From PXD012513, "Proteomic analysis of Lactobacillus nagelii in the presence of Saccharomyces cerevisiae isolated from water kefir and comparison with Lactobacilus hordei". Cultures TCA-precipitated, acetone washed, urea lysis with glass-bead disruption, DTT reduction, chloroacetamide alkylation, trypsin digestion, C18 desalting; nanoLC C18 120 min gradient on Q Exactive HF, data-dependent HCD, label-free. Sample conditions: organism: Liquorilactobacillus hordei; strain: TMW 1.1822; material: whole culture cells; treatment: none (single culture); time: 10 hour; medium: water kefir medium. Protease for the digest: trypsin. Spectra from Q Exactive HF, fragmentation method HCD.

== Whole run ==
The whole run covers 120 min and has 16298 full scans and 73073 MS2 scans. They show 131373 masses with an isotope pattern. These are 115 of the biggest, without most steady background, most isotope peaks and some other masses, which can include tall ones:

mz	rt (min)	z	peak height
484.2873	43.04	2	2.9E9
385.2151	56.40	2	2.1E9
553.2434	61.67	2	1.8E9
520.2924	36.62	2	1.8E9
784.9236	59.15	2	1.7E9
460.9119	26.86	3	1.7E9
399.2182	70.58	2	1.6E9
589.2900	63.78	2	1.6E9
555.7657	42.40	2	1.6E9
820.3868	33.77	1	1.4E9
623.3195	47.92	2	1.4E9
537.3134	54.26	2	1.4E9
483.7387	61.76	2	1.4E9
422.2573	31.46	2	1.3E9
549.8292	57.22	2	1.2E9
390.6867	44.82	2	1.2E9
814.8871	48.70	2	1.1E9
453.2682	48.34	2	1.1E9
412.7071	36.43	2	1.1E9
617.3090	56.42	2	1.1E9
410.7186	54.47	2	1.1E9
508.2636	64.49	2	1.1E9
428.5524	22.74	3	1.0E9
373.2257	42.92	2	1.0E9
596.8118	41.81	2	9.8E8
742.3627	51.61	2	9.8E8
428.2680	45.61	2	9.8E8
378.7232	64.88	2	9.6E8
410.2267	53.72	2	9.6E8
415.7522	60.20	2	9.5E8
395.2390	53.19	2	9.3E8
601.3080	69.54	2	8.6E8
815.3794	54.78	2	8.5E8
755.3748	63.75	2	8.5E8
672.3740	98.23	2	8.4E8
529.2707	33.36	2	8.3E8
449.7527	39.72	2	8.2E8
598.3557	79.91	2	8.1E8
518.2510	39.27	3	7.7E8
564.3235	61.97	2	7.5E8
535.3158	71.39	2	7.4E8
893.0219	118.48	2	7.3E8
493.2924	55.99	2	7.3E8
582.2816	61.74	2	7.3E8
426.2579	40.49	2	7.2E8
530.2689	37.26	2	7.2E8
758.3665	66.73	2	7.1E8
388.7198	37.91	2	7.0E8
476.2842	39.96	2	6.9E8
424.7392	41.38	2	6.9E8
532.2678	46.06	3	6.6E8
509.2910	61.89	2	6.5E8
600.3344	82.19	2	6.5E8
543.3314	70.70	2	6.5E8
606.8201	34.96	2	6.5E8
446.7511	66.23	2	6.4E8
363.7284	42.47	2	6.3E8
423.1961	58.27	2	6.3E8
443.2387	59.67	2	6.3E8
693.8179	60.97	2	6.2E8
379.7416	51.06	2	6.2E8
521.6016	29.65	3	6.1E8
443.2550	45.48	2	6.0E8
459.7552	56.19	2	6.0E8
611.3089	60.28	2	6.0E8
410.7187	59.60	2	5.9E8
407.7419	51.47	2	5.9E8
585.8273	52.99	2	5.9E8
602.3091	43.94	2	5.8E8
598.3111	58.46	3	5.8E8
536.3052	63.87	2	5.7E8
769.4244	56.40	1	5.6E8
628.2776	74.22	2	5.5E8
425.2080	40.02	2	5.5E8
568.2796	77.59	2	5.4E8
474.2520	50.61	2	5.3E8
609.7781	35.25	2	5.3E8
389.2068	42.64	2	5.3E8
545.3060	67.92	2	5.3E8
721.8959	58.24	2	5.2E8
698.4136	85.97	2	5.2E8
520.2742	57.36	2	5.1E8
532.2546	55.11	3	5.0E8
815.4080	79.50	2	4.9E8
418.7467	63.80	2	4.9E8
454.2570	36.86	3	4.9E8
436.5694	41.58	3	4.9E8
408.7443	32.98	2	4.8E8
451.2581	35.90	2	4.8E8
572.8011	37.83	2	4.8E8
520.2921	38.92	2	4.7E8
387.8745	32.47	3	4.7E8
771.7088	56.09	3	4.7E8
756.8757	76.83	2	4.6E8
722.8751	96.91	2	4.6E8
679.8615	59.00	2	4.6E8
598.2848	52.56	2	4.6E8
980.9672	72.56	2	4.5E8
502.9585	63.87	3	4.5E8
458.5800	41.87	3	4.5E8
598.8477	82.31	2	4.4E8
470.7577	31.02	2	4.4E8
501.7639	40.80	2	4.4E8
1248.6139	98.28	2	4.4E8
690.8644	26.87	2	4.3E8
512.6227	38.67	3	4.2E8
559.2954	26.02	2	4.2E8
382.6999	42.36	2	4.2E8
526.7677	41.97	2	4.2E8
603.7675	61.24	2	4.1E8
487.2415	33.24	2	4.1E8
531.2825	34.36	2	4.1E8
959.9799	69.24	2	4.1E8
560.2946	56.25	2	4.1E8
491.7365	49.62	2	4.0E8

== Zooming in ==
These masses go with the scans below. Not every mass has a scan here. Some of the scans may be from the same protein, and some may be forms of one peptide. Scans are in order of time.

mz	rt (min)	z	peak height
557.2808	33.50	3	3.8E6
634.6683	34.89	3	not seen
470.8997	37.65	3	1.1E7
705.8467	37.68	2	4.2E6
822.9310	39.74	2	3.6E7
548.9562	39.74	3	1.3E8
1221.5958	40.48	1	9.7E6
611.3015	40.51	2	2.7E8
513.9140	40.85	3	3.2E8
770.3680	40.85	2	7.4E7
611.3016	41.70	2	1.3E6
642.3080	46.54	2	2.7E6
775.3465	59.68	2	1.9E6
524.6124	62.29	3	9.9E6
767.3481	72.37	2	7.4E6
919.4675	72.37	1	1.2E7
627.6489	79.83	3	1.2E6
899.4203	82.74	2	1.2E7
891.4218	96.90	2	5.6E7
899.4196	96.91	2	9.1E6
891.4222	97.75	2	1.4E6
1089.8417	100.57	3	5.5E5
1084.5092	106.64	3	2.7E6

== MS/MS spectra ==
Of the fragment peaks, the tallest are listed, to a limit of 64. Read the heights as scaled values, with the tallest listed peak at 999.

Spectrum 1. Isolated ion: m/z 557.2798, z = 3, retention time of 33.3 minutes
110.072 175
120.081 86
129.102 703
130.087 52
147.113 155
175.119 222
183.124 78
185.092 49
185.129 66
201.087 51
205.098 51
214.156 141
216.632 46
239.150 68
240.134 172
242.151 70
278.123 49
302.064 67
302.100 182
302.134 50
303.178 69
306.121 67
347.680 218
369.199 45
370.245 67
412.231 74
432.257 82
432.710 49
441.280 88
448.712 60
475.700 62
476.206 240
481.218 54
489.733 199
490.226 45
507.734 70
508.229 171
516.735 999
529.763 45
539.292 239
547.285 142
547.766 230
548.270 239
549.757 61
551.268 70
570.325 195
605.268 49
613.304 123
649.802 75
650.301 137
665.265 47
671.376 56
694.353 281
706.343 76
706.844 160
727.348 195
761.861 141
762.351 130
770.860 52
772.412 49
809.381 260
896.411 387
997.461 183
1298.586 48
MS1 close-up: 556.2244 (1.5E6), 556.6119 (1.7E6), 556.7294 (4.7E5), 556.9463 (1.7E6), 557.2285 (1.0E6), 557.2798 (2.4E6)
Candidates:
1. KQIAETTSDFDREK at M+2 (confidence 0.99)
Fragment assignments: F immonium at 120.081; y1-H2O at 129.102; y1-NH3 at 130.087; y1 at 147.113; y3++ at 216.632; b2-H2O at 239.150; b2-NH3 at 240.134; internal AET at 302.134; y5++ at 347.680; b3 at 370.245; y3 at 432.257; b4 at 441.280; y7++ at 448.712; y8-H2O++ at 490.226; y4 at 547.285; y9++ at 549.757; b5 at 570.325; y10-H2O++ at 605.268; y11++ at 649.802; y11++ isotope at 650.301; b6 at 671.376; y5 at 694.353; y12++ at 706.343; y12++ isotope at 706.844; y13-NH3++ at 761.861; b7 at 772.412; y6 at 809.381; y7 at 896.411; y8 at 997.461; y11 at 1298.586

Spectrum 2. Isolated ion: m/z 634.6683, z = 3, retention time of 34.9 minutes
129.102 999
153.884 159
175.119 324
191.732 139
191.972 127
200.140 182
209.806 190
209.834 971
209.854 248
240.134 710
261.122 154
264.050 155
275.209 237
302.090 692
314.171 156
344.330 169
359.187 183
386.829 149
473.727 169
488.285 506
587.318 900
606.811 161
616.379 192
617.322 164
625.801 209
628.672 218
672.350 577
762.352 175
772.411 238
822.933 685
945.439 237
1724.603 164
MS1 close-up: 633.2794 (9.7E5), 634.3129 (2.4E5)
Candidates:
1. EKTTVVEGAGNKAEIAER (confidence 0.90)
Fragment assignments: y1 at 175.119; b2-H2O at 240.134; internal AEI at 314.171; b3 at 359.187; y4 at 488.285; y5 at 617.322; precursor-H2O+++ at 628.672; y13++ at 672.350; y15++ at 772.411; y16++ at 822.933

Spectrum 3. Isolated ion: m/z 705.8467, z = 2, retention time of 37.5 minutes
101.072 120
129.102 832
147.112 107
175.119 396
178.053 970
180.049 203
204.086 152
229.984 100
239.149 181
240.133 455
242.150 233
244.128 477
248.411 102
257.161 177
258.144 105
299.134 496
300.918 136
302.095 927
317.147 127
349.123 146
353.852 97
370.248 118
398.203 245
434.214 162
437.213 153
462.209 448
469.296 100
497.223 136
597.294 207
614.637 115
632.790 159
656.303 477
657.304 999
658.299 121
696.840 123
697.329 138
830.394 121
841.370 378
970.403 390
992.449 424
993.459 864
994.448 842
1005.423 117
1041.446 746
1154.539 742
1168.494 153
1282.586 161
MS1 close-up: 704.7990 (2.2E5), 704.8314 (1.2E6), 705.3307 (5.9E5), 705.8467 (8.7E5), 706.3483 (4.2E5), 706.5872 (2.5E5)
Candidates:
1. KQIAETTSDFDR (confidence 0.99)
Fragment assignments: Q immonium at 101.072; y1 at 175.119; b2-H2O at 239.149; b2-NH3 at 240.133; b2 at 257.161; b3 at 370.248; y3 at 437.213; y11-H2O++ at 632.790; precursor-H2O++ at 696.840; precursor-NH3++ at 697.329; y7 at 841.370; y8 at 970.403; y9 at 1041.446; y10 at 1154.539; y11 at 1282.586

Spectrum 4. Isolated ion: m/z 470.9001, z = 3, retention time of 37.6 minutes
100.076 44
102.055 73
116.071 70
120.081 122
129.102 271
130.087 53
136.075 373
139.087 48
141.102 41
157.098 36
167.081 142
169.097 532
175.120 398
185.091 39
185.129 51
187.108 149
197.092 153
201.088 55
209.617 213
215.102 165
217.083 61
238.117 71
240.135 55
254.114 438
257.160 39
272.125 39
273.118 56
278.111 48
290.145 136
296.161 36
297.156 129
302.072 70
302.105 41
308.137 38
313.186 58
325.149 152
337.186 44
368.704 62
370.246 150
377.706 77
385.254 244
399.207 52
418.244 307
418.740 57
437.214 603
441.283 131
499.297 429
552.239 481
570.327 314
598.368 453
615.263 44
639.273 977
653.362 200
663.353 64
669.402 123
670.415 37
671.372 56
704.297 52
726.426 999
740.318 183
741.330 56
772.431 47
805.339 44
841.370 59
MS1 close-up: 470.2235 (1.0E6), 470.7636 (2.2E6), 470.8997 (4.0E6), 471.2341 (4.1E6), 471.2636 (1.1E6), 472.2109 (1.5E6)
Same neutral mass as scan 3, in a different charge state and at about the same time. Shared peaks include that scan's b2, b3, y1, y3 and y7.
Candidates:
1. KQIAETTSDFDR (confidence 0.99)
Fragment assignments: E immonium at 102.055; b2-H2O++ at 120.081; y1 at 175.120; b2-NH3 at 240.135; b2 at 257.160; y2-NH3 at 273.118; y2 at 290.145; internal QIA at 313.186; b3 at 370.246; b7-H2O++ at 377.706; y3 at 437.214; b4 at 441.283; y4 at 552.239; b5 at 570.327; y5 at 639.273; b6-H2O at 653.362; b6 at 671.372; y6 at 740.318; b7 at 772.431; y7 at 841.370

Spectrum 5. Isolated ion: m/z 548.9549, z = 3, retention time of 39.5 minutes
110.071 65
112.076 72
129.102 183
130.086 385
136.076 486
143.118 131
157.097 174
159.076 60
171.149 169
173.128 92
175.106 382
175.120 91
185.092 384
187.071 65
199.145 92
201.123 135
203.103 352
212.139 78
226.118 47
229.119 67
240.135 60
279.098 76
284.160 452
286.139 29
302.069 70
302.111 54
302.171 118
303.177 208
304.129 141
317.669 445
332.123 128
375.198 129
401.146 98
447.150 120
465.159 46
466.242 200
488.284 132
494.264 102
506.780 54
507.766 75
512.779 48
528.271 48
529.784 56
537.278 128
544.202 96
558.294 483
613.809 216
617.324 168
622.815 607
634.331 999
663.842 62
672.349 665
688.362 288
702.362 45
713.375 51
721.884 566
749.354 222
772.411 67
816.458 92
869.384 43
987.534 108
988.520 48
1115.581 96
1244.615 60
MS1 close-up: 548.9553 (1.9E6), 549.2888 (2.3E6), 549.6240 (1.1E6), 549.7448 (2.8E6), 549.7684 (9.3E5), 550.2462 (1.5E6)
Against scan 2, this peptide measures about 257.14 Da lighter. The peaks in common include that scan's y1, y4, y5, y13++ and y15++.
Candidates:
1. TTVVEGAGNKAEIAER (confidence 0.99)
Fragment assignments: internal EG-CO at 159.076; internal VV-CO at 171.149; internal TV-CO at 173.128; a2 at 175.106; y1 at 175.120; b2-H2O at 185.092; internal EG at 187.071; internal VV at 199.145; internal TV at 201.123; b2 at 203.103; internal VE at 229.119; b3-H2O at 284.160; internal VEG at 286.139; b3 at 302.171; y3 at 375.198; y4 at 488.284; y9++ at 494.264; y10++ at 529.784; y11++ at 558.294; y12-H2O++ at 613.809; y5 at 617.324; y12++ at 622.815; y13-NH3++ at 663.842; y13++ at 672.349; y6 at 688.362; y14-NH3++ at 713.375; y14++ at 721.884; y15++ at 772.411; y7 at 816.458; y11 at 1115.581; y12 at 1244.615

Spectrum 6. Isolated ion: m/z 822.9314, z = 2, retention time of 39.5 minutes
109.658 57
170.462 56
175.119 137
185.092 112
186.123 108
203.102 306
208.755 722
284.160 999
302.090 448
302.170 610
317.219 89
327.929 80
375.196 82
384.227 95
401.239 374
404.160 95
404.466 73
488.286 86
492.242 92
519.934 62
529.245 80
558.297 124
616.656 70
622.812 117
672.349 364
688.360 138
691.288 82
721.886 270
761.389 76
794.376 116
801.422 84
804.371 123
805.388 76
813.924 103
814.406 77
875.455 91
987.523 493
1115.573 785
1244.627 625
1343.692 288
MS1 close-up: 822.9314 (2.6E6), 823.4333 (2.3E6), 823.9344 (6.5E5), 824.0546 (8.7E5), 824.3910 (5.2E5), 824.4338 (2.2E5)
The same neutral mass as scan 5, in a different charge state and at about the same time. The peaks in common include scan 5's y4, y6, y11, y11++, y12, y12++, y13++ and y14++.
Candidates:
1. TTVVEGAGNKAEIAER (confidence 0.99)
Fragment assignments: y1 at 175.119; b2-H2O at 185.092; b2 at 203.102; b3-H2O at 284.160; b3 at 302.170; y3 at 375.196; b4 at 401.239; y4 at 488.286; y11++ at 558.297; y12++ at 622.812; y13++ at 672.349; y6 at 688.360; y14++ at 721.886; precursor-H2O++ at 813.924; precursor-NH3++ at 814.406; y9 at 987.523; y11 at 1115.573; y12 at 1244.627; y13 at 1343.692

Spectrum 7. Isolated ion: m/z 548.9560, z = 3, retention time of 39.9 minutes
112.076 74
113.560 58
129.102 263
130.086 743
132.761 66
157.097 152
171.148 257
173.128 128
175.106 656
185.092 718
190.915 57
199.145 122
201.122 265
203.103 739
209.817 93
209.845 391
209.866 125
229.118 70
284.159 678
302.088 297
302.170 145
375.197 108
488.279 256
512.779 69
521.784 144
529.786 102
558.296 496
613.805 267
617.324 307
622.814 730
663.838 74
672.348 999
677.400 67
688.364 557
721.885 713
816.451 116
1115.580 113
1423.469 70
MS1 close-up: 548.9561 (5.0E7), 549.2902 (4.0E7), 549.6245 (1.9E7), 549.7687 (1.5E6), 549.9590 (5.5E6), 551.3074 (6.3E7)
The same neutral mass as scan 6, at another charge and at about the same time. Shared peaks include that scan's y3, y4, y6, y11, y11++, y12++, y13++ and y14++.
Candidates:
1. TTVVEGAGNKAEIAER (confidence 0.99)
Fragment assignments: internal VV-CO at 171.148; internal TV-CO at 173.128; a2 at 175.106; b2-H2O at 185.092; internal VV at 199.145; internal TV at 201.122; b2 at 203.103; internal VE at 229.118; b3-H2O at 284.159; b3 at 302.170; y3 at 375.197; y4 at 488.279; y10++ at 529.786; y11++ at 558.296; y12-H2O++ at 613.805; y5 at 617.324; y12++ at 622.814; y13-NH3++ at 663.838; y13++ at 672.348; y6 at 688.364; y14++ at 721.885; y7 at 816.451; y11 at 1115.580

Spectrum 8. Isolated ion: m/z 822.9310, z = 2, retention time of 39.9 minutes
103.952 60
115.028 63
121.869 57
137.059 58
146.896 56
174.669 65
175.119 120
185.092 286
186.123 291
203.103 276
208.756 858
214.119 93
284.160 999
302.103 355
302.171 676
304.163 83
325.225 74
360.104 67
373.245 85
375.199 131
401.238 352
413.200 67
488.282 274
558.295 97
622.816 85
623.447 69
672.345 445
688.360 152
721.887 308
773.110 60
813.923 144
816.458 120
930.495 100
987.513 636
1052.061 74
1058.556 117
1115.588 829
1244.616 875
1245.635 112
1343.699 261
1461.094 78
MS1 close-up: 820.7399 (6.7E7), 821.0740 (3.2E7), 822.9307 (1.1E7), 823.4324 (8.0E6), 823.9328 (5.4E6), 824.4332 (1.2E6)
The same precursor as scan 6 and at about the same time. The peaks in common include scan 6's y9, y11, y11++, y12, y12++, y13, y13++ and y14++.
Candidates:
1. TTVVEGAGNKAEIAER (confidence 0.99)
Fragment assignments: y1 at 175.119; b2-H2O at 185.092; b2 at 203.103; b3-H2O at 284.160; b3 at 302.171; y2 at 304.163; a4 at 373.245; y3 at 375.199; b4 at 401.238; y4 at 488.282; y11++ at 558.295; y12++ at 622.816; y13++ at 672.345; y6 at 688.360; y14++ at 721.887; precursor-H2O++ at 813.923; y7 at 816.458; y8 at 930.495; y9 at 987.513; y10 at 1058.556; y11 at 1115.588; y12 at 1244.616; y13 at 1343.699

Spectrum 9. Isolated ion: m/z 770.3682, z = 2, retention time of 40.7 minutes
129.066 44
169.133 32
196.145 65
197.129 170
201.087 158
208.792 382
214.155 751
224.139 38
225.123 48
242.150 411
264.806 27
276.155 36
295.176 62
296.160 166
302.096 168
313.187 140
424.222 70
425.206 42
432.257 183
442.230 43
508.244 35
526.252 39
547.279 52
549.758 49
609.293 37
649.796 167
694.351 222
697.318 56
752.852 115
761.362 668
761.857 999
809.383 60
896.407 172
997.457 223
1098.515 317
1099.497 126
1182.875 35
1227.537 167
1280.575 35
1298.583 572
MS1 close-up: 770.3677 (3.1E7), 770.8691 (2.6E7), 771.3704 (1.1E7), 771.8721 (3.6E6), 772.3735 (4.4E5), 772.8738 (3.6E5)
Candidates:
1. QIAETTSDFDREK (confidence 0.99)
Fragment assignments: internal AE at 201.087; a2 at 214.155; b2-H2O at 224.139; b2-NH3 at 225.123; b2 at 242.150; y2 at 276.155; b3-H2O at 295.176; b3-NH3 at 296.160; b3 at 313.187; b4-H2O at 424.222; b4-NH3 at 425.206; y3 at 432.257; b4 at 442.230; b5-NH3 at 526.252; y4 at 547.279; y9++ at 549.758; y11++ at 649.796; y5 at 694.351; b12++ at 697.318; precursor-H2O++ at 761.362; precursor-NH3++ at 761.857; y6 at 809.383; y7 at 896.407; y8 at 997.457; y9 at 1098.515; y10 at 1227.537; y11-H2O at 1280.575; y11 at 1298.583

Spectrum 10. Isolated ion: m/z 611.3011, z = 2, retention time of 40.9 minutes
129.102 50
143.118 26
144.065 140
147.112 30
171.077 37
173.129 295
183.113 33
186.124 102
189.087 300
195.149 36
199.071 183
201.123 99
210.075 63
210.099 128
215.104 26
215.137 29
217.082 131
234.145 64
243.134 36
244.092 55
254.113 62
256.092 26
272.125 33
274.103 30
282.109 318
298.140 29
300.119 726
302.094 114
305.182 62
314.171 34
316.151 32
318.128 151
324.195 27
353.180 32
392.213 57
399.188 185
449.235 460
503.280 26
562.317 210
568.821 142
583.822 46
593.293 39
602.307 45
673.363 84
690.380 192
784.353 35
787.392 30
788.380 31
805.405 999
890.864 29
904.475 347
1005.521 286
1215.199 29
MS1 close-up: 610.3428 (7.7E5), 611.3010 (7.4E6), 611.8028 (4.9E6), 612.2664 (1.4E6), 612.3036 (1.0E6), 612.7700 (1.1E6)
Candidates:
1. DTTVDQLGSASK (confidence 0.99)
Fragment assignments: y1-H2O at 129.102; y1 at 147.112; internal TV-CO at 173.129; internal TV-H2O at 183.113; a2 at 189.087; b2-H2O at 199.071; internal TV at 201.123; internal VD at 215.104; b2 at 217.082; y2 at 234.145; internal DQ at 244.092; internal TVD-H2O at 298.140; b3-H2O at 300.119; y3 at 305.182; internal TVD at 316.151; b3 at 318.128; y4 at 392.213; b4-H2O at 399.188; y5 at 449.235; y6 at 562.317; y7 at 690.380; y8-H2O at 787.392; y8-NH3 at 788.380; y8 at 805.405; y9 at 904.475; y10 at 1005.521

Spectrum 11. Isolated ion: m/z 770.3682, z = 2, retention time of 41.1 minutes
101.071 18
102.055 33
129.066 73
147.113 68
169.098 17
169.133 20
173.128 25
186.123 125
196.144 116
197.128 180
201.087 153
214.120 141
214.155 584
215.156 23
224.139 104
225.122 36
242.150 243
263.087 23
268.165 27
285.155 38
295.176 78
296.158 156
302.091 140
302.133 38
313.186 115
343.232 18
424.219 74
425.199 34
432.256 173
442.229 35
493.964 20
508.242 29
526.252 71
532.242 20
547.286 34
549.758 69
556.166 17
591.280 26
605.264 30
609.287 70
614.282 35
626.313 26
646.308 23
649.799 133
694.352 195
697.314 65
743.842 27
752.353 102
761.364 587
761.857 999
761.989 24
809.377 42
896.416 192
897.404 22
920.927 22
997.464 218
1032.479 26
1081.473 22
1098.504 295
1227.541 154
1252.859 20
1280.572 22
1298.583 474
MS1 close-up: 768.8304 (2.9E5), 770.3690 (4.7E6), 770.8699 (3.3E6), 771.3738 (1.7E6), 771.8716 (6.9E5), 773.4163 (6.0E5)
The same precursor as scan 9 and at about the same time. Shared peaks include scan 9's y6, y7, y8, y9, y9++, y10, y11 and y11++.
Candidates:
1. QIAETTSDFDREK (confidence 0.99)
Fragment assignments: a1 at 101.071; E immonium at 102.055; y1 at 147.113; internal AE at 201.087; a2 at 214.155; a2 isotope at 215.156; b2-H2O at 224.139; b2-NH3 at 225.122; b2 at 242.150; b3-H2O at 295.176; b3-NH3 at 296.158; internal AET at 302.133; b3 at 313.186; b4-H2O at 424.219; b4-NH3 at 425.199; y3 at 432.256; b4 at 442.229; b5-NH3 at 526.252; y4 at 547.286; y9++ at 549.758; y10++ at 614.282; b6-H2O at 626.313; y11++ at 649.799; y5 at 694.352; b12++ at 697.314; precursor-H2O++ at 761.364; precursor-NH3++ at 761.857; y6 at 809.377; y7 at 896.416; y8 at 997.464; y9-NH3 at 1081.473; y9 at 1098.504; y10 at 1227.541; y11-H2O at 1280.572; y11 at 1298.583

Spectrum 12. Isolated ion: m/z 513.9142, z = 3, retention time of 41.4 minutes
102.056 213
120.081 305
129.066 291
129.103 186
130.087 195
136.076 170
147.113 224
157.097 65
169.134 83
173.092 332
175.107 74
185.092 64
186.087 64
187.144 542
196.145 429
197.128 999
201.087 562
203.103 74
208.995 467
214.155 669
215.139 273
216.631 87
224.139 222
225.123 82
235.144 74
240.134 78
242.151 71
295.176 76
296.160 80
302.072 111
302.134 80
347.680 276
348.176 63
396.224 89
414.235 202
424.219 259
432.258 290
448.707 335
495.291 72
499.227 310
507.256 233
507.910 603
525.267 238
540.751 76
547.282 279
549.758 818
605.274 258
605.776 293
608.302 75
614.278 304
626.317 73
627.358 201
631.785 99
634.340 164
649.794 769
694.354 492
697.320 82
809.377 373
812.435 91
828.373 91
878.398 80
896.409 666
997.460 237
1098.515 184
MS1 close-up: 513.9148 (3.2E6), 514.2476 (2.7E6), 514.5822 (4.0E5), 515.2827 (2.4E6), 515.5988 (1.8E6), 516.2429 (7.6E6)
Same neutral mass as scan 9, at another charge. The peaks in common include scan 9's y4, y5, y6, y7, y8, y9, y9++ and y11++.
Candidates:
1. QIAETTSDFDREK (confidence 0.99)
Fragment assignments: E immonium at 102.056; F immonium at 120.081; y1-H2O at 129.103; y1-NH3 at 130.087; y1 at 147.113; internal AE-CO at 173.092; internal TT-CO at 175.107; internal TT-H2O at 185.092; internal AE at 201.087; internal TT at 203.103; a2 at 214.155; y3++ at 216.631; b2-H2O at 224.139; b2-NH3 at 225.123; b2 at 242.151; b3-H2O at 295.176; b3-NH3 at 296.160; internal AET at 302.134; y5++ at 347.680; b4-H2O at 424.219; y3 at 432.258; y7++ at 448.707; y8++ at 499.227; precursor-H2O+++ at 507.910; b5-H2O at 525.267; y9-H2O++ at 540.751; y4 at 547.282; y9++ at 549.758; y10-H2O++ at 605.274; y10-H2O++ isotope at 605.776; y10++ at 614.278; b6-H2O at 626.317; y11++ at 649.794; y5 at 694.354; b12++ at 697.320; y6 at 809.377; b8-H2O at 828.373; y7-H2O at 878.398; y7 at 896.409; y8 at 997.460; y9 at 1098.515

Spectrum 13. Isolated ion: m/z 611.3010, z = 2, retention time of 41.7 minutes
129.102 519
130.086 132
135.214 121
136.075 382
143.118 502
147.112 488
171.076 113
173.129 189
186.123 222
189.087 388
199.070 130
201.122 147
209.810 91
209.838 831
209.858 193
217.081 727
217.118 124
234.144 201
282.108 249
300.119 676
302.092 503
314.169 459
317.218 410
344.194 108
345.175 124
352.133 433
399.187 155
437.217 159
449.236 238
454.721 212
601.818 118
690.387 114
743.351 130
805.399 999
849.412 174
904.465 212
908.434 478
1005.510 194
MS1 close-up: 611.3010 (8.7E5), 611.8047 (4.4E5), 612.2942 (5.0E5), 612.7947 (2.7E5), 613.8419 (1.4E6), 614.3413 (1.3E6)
The same precursor as scan 10. The peaks in common include scan 10's b2, y1, y2, y5, y7, y8, y9 and y10.
Candidates:
1. DTTVDQLGSASK (confidence 0.99)
Fragment assignments: y1-H2O at 129.102; y1-NH3 at 130.086; y1 at 147.112; internal TV-CO at 173.129; a2 at 189.087; b2-H2O at 199.070; internal TV at 201.122; b2 at 217.081; y2-NH3 at 217.118; y2 at 234.144; b3-H2O at 300.119; b4-H2O at 399.187; y5 at 449.236; y7 at 690.387; y8 at 805.399; y9 at 904.465; y10 at 1005.510

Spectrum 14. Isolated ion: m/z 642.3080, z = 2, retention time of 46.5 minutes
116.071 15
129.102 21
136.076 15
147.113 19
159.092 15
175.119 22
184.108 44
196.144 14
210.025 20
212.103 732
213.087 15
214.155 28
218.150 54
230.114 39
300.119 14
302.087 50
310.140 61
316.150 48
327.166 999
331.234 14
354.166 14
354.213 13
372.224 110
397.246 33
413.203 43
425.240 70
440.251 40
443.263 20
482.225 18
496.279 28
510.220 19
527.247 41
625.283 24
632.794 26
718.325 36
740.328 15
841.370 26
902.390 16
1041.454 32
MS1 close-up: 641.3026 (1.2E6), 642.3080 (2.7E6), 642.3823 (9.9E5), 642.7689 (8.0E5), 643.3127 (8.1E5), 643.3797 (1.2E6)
Candidates:
1. QIAETTSDFDR at M+1 (confidence 0.45)
Fragment assignments: y1 at 175.119; a2 at 214.155; precursor-H2O++ at 632.794; y6 at 740.328; y7 at 841.370; y9 at 1041.454

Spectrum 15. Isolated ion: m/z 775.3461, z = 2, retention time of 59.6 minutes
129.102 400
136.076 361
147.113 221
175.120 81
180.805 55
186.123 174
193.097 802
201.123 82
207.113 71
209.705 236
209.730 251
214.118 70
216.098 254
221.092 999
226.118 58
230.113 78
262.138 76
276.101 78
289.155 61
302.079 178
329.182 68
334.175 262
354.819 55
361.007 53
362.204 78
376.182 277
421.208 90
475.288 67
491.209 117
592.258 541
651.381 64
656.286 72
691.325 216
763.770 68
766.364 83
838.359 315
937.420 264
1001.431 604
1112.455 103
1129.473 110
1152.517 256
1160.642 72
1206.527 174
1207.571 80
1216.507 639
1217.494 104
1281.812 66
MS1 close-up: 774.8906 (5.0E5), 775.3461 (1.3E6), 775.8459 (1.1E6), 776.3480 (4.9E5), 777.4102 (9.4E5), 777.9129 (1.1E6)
Candidates:
1. GYLSQYM[Oxidation]VTDNDK (confidence 0.99)
Fragment assignments: y1-H2O at 129.102; Y immonium at 136.076; y1 at 147.113; a2 at 193.097; internal LS at 201.123; internal SQ at 216.098; b2 at 221.092; y2 at 262.138; internal LSQ at 329.182; b3 at 334.175; y3 at 376.182; b4 at 421.208; y4 at 491.209; y5 at 592.258; y6 at 691.325; y7 at 838.359; y8-CH4SO at 937.420; y8 at 1001.431; y9-NH3 at 1112.455; y9 at 1129.473; y10-CH4SO at 1152.517; y10 at 1216.507

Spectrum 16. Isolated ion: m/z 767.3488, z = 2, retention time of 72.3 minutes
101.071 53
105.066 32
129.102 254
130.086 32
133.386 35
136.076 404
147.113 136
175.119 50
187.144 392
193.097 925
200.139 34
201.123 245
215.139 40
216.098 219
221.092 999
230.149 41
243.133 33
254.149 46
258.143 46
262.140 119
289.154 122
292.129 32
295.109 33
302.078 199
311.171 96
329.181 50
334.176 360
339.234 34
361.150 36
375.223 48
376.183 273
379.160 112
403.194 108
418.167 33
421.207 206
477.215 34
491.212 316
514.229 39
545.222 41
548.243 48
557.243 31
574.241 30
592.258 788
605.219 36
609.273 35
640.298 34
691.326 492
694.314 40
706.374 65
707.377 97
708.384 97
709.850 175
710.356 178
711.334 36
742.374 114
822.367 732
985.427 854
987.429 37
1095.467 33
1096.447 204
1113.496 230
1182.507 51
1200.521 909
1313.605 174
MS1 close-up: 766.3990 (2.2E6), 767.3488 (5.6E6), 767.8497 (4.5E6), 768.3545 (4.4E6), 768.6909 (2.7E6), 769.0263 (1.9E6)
Against scan 15, the neutral mass is about 15.99 Da lighter. Recurring here: scan 15's b3, b4, y1, y2, y3, y4, y5 and y6. Shifted by that mass: that scan's y7 to 822.367, y8 to 985.427, y9 to 1113.496, y10 to 1200.521.
Candidates:
1. GYLSQYMVTDNDK (confidence 0.99)
Fragment assignments: Q immonium at 101.071; y1-H2O at 129.102; y1-NH3 at 130.086; Y immonium at 136.076; y1 at 147.113; a2 at 193.097; internal LS at 201.123; internal SQ at 216.098; b2 at 221.092; y2 at 262.140; internal QY at 292.129; internal YM at 295.109; internal LSQ-H2O at 311.171; internal LSQ at 329.181; b3 at 334.176; internal SQY-H2O at 361.150; y3 at 376.183; internal SQY at 379.160; b4-H2O at 403.194; b4 at 421.207; y4 at 491.212; y9-H2O++ at 548.243; y9++ at 557.243; y5 at 592.258; y6 at 691.326; b6-H2O at 694.314; y7 at 822.367; y8 at 985.427; y9 at 1113.496; y10-H2O at 1182.507; y10 at 1200.521; y11 at 1313.605

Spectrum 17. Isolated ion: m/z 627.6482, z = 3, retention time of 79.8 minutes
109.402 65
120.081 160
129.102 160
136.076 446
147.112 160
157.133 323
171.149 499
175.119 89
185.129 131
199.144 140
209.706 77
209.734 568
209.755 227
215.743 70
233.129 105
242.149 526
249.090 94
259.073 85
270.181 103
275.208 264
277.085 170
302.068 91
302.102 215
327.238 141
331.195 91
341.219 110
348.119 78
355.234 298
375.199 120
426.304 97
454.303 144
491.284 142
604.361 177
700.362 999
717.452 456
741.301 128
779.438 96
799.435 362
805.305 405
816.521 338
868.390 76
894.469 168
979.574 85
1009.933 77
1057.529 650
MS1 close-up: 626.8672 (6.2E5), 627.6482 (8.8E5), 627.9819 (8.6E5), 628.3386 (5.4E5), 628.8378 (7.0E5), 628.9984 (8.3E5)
Candidates:
1. M[Oxidation]EADLDNPYVLITDKK (confidence 0.99)
Fragment assignments: y1-H2O at 129.102; Y immonium at 136.076; y1 at 147.112; a2 at 249.090; b2-H2O at 259.073; y2 at 275.208; b2 at 277.085; b3 at 348.119; y4 at 491.284; y5 at 604.361; y6 at 717.452; b7-CH4SO at 741.301; b7 at 805.305; y7 at 816.521; y8 at 979.574

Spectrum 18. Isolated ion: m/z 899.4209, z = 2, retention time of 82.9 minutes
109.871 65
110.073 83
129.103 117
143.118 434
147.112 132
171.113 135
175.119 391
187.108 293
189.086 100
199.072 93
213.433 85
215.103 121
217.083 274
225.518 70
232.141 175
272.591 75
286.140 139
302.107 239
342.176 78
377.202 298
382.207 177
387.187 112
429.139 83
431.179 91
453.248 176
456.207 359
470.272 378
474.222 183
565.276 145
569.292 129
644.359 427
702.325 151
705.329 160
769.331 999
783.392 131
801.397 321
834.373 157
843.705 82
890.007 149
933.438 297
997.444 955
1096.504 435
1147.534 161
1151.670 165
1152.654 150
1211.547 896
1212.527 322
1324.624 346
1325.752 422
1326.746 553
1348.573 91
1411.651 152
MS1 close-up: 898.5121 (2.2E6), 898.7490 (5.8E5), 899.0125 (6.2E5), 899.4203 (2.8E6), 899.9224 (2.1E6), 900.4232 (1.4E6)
Candidates:
1. GIDTSLDVVEGM[Oxidation]QFDR (confidence 0.99)
Fragment assignments: a2 at 143.118; b2 at 171.113; y1 at 175.119; internal DV-CO at 187.108; internal TS at 189.086; internal DT-H2O at 199.072; internal DV at 215.103; internal DT at 217.083; b3 at 286.140; b4 at 387.187; b5-H2O at 456.207; b5 at 474.222; y4 at 565.276; b6-H2O at 569.292; b7 at 702.325; y6-CH4SO at 705.329; y6 at 769.331; b8-H2O at 783.392; b8 at 801.397; y7-CH4SO at 834.373; y8-CH4SO at 933.438; y8 at 997.444; y9 at 1096.504; y10-CH4SO at 1147.534; y10 at 1211.547; y11 at 1324.624; y12 at 1411.651

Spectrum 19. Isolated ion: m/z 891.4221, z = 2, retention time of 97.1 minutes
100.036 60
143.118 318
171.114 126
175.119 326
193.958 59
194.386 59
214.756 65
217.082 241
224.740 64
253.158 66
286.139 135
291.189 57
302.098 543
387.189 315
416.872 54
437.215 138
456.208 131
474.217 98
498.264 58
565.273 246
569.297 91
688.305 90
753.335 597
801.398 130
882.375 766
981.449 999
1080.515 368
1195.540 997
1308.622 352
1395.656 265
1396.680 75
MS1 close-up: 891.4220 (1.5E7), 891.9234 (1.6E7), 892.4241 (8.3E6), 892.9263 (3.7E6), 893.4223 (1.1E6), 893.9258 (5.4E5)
Relative to scan 18, the neutral mass is about 16.00 Da lighter. Shared peaks include that scan's b2, b3, b4, b5, b8, y1 and y4. Shifted by that mass: scan 18's y6 to 753.335, y8 to 981.449, y9 to 1080.515, y10 to 1195.540, y11 to 1308.622.
Candidates:
1. GIDTSLDVVEGMQFDR (confidence 0.99)
Fragment assignments: a2 at 143.118; b2 at 171.114; y1 at 175.119; internal DT at 217.082; b3 at 286.139; b4 at 387.189; y3 at 437.215; b5-H2O at 456.208; b5 at 474.217; y4 at 565.273; b6-H2O at 569.297; y6 at 753.335; b8 at 801.398; y7 at 882.375; y8 at 981.449; y9 at 1080.515; y10 at 1195.540; y11 at 1308.622; y12 at 1395.656

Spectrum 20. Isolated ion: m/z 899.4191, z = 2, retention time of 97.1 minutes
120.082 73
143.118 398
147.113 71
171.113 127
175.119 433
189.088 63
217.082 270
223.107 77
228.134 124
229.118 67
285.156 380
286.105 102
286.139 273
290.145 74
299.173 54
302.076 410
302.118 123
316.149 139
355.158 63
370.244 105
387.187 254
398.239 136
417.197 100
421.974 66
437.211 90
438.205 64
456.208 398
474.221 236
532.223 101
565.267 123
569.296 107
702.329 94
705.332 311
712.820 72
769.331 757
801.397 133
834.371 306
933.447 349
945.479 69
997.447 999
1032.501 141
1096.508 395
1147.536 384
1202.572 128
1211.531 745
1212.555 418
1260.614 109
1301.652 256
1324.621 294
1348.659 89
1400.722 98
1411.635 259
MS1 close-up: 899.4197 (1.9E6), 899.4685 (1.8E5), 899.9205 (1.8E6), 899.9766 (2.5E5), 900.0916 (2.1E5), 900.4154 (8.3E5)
The same precursor as scan 18, but 14 min later. Shared peaks include scan 18's y1, y4, y6, y8, y9, y10, y11 and y12.
Candidates:
1. GIDTSLDVVEGM[Oxidation]QFDR (confidence 0.99)
Fragment assignments: F immonium at 120.082; a2 at 143.118; b2 at 171.113; y1 at 175.119; internal TS at 189.088; internal DT at 217.082; internal ID at 229.118; b3 at 286.139; y2 at 290.145; internal SLD at 316.149; b4 at 387.187; internal IDTS at 417.197; y3 at 437.211; b5-H2O at 456.208; b5 at 474.221; y4 at 565.267; b6-H2O at 569.296; b7 at 702.329; y6-CH4SO at 705.332; y6 at 769.331; b8 at 801.397; y7-CH4SO at 834.371; y8-CH4SO at 933.447; y8 at 997.447; y9 at 1096.508; y10-CH4SO at 1147.536; y10 at 1211.531; y11-CH4SO at 1260.614; y11 at 1324.621; y12 at 1411.635

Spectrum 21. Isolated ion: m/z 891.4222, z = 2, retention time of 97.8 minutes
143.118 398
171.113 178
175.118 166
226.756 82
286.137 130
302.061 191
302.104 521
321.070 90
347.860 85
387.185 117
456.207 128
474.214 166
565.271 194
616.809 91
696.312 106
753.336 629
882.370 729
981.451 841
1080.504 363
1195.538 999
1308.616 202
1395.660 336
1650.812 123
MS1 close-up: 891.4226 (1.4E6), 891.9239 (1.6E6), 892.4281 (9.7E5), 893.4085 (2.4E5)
The same precursor as scan 19. Shared peaks include that scan's y4, y6, y7, y8, y9, y10, y11 and y12.
Candidates:
1. GIDTSLDVVEGMQFDR (confidence 0.99)
Fragment assignments: a2 at 143.118; b2 at 171.113; y1 at 175.118; b3 at 286.137; b4 at 387.185; b5-H2O at 456.207; b5 at 474.214; y4 at 565.271; y5 at 696.312; y6 at 753.336; y7 at 882.370; y8 at 981.451; y9 at 1080.504; y10 at 1195.538; y11 at 1308.616; y12 at 1395.660

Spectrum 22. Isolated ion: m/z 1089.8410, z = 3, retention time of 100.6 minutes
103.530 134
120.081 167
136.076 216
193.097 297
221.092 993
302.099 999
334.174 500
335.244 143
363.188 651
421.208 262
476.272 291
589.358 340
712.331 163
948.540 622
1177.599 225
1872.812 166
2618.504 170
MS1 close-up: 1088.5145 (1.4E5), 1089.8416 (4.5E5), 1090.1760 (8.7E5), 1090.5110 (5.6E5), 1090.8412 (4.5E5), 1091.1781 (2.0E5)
Relative to scan 15, the neutral mass is about 1717.82 Da heavier. Shared peaks include scan 15's b2, b3 and b4.
Candidates:
1. GYLSQYMVTDNDKM[Oxidation]EADLDNPYVLITDK (confidence 0.55)
2. GYLSQYM[Oxidation]VTDNDKMEADLDNPYVLITDK (confidence 0.35)
These differ only in where the modification sits.
Fragment assignments for the leading candidate: Y immonium at 136.076; a2 at 193.097; b2 at 221.092; b3 at 334.174; y3 at 363.188; b4 at 421.208; y4 at 476.272; y5 at 589.358; b6 at 712.331; y8 at 948.540; y10 at 1177.599

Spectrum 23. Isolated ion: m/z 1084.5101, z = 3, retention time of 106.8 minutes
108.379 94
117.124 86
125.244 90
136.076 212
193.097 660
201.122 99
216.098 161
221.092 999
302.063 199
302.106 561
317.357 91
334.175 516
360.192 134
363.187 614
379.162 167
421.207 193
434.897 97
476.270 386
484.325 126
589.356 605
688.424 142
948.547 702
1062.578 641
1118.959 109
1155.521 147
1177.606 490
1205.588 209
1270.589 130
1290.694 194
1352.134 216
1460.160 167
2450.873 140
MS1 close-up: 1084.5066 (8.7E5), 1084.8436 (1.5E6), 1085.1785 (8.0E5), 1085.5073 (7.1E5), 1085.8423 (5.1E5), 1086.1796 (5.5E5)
Against scan 16, the neutral mass is about 1717.83 Da heavier. Shared peaks include that scan's b2, b3 and b4.
Candidates:
1. GYLSQYMVTDNDKMEADLDNPYVLITDK (confidence 0.90)
Fragment assignments: Y immonium at 136.076; a2 at 193.097; internal LS at 201.122; internal SQ at 216.098; b2 at 221.092; b3 at 334.175; internal PYV at 360.192; y3 at 363.187; internal SQY at 379.162; b4 at 421.207; y4 at 476.270; y5 at 589.356; y6 at 688.424; y8 at 948.547; y9 at 1062.578; y10 at 1177.606; y22++ at 1270.589; y11 at 1290.694; y23++ at 1352.134

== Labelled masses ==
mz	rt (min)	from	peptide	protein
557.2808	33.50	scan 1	KQIAETTSDFDREK at M+2	groEL
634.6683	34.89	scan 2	EKTTVVEGAGNKAEIAER	groEL
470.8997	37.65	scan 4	KQIAETTSDFDR	groEL
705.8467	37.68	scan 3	KQIAETTSDFDR	groEL
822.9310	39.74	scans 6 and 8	TTVVEGAGNKAEIAER	groEL
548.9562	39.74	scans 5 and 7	TTVVEGAGNKAEIAER	groEL
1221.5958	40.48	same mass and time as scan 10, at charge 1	DTTVDQLGSASK	groEL
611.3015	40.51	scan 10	DTTVDQLGSASK	groEL
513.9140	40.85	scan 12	QIAETTSDFDREK	groEL
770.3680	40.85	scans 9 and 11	QIAETTSDFDREK	groEL
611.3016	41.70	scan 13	DTTVDQLGSASK	groEL
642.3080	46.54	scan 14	QIAETTSDFDR at M+1 (only a guess)	groEL, if the peptide is right
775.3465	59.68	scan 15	GYLSQYM[Oxidation]VTDNDK	groEL
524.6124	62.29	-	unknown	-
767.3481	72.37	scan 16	GYLSQYMVTDNDK	groEL
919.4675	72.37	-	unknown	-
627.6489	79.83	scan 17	M[Oxidation]EADLDNPYVLITDKK	groEL
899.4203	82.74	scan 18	GIDTSLDVVEGM[Oxidation]QFDR	groEL
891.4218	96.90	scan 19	GIDTSLDVVEGMQFDR	groEL
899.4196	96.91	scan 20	GIDTSLDVVEGM[Oxidation]QFDR	groEL
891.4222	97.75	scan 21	GIDTSLDVVEGMQFDR	groEL
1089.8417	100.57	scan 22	GYLSQYMVTDNDKM[Oxidation]EADLDNPYVLITDK (site uncertain)	groEL
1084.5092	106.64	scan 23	GYLSQYMVTDNDKMEADLDNPYVLITDK	groEL

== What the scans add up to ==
- Scans 1, 2, 3, 4, 5, 6, 7, 8, 9, 10, 11, 12, 13, 15, 16, 17, 18, 19, 20, 21, 22 and 23: 10 peptides of Chaperonin GroEL (groEL, A0A3Q8CLF6, Liquorilactobacillus hordei). These scans cover residues 180-224, 309-320, 326-343 and 349-362 of its 540 residues. Scan 14 may belong here too.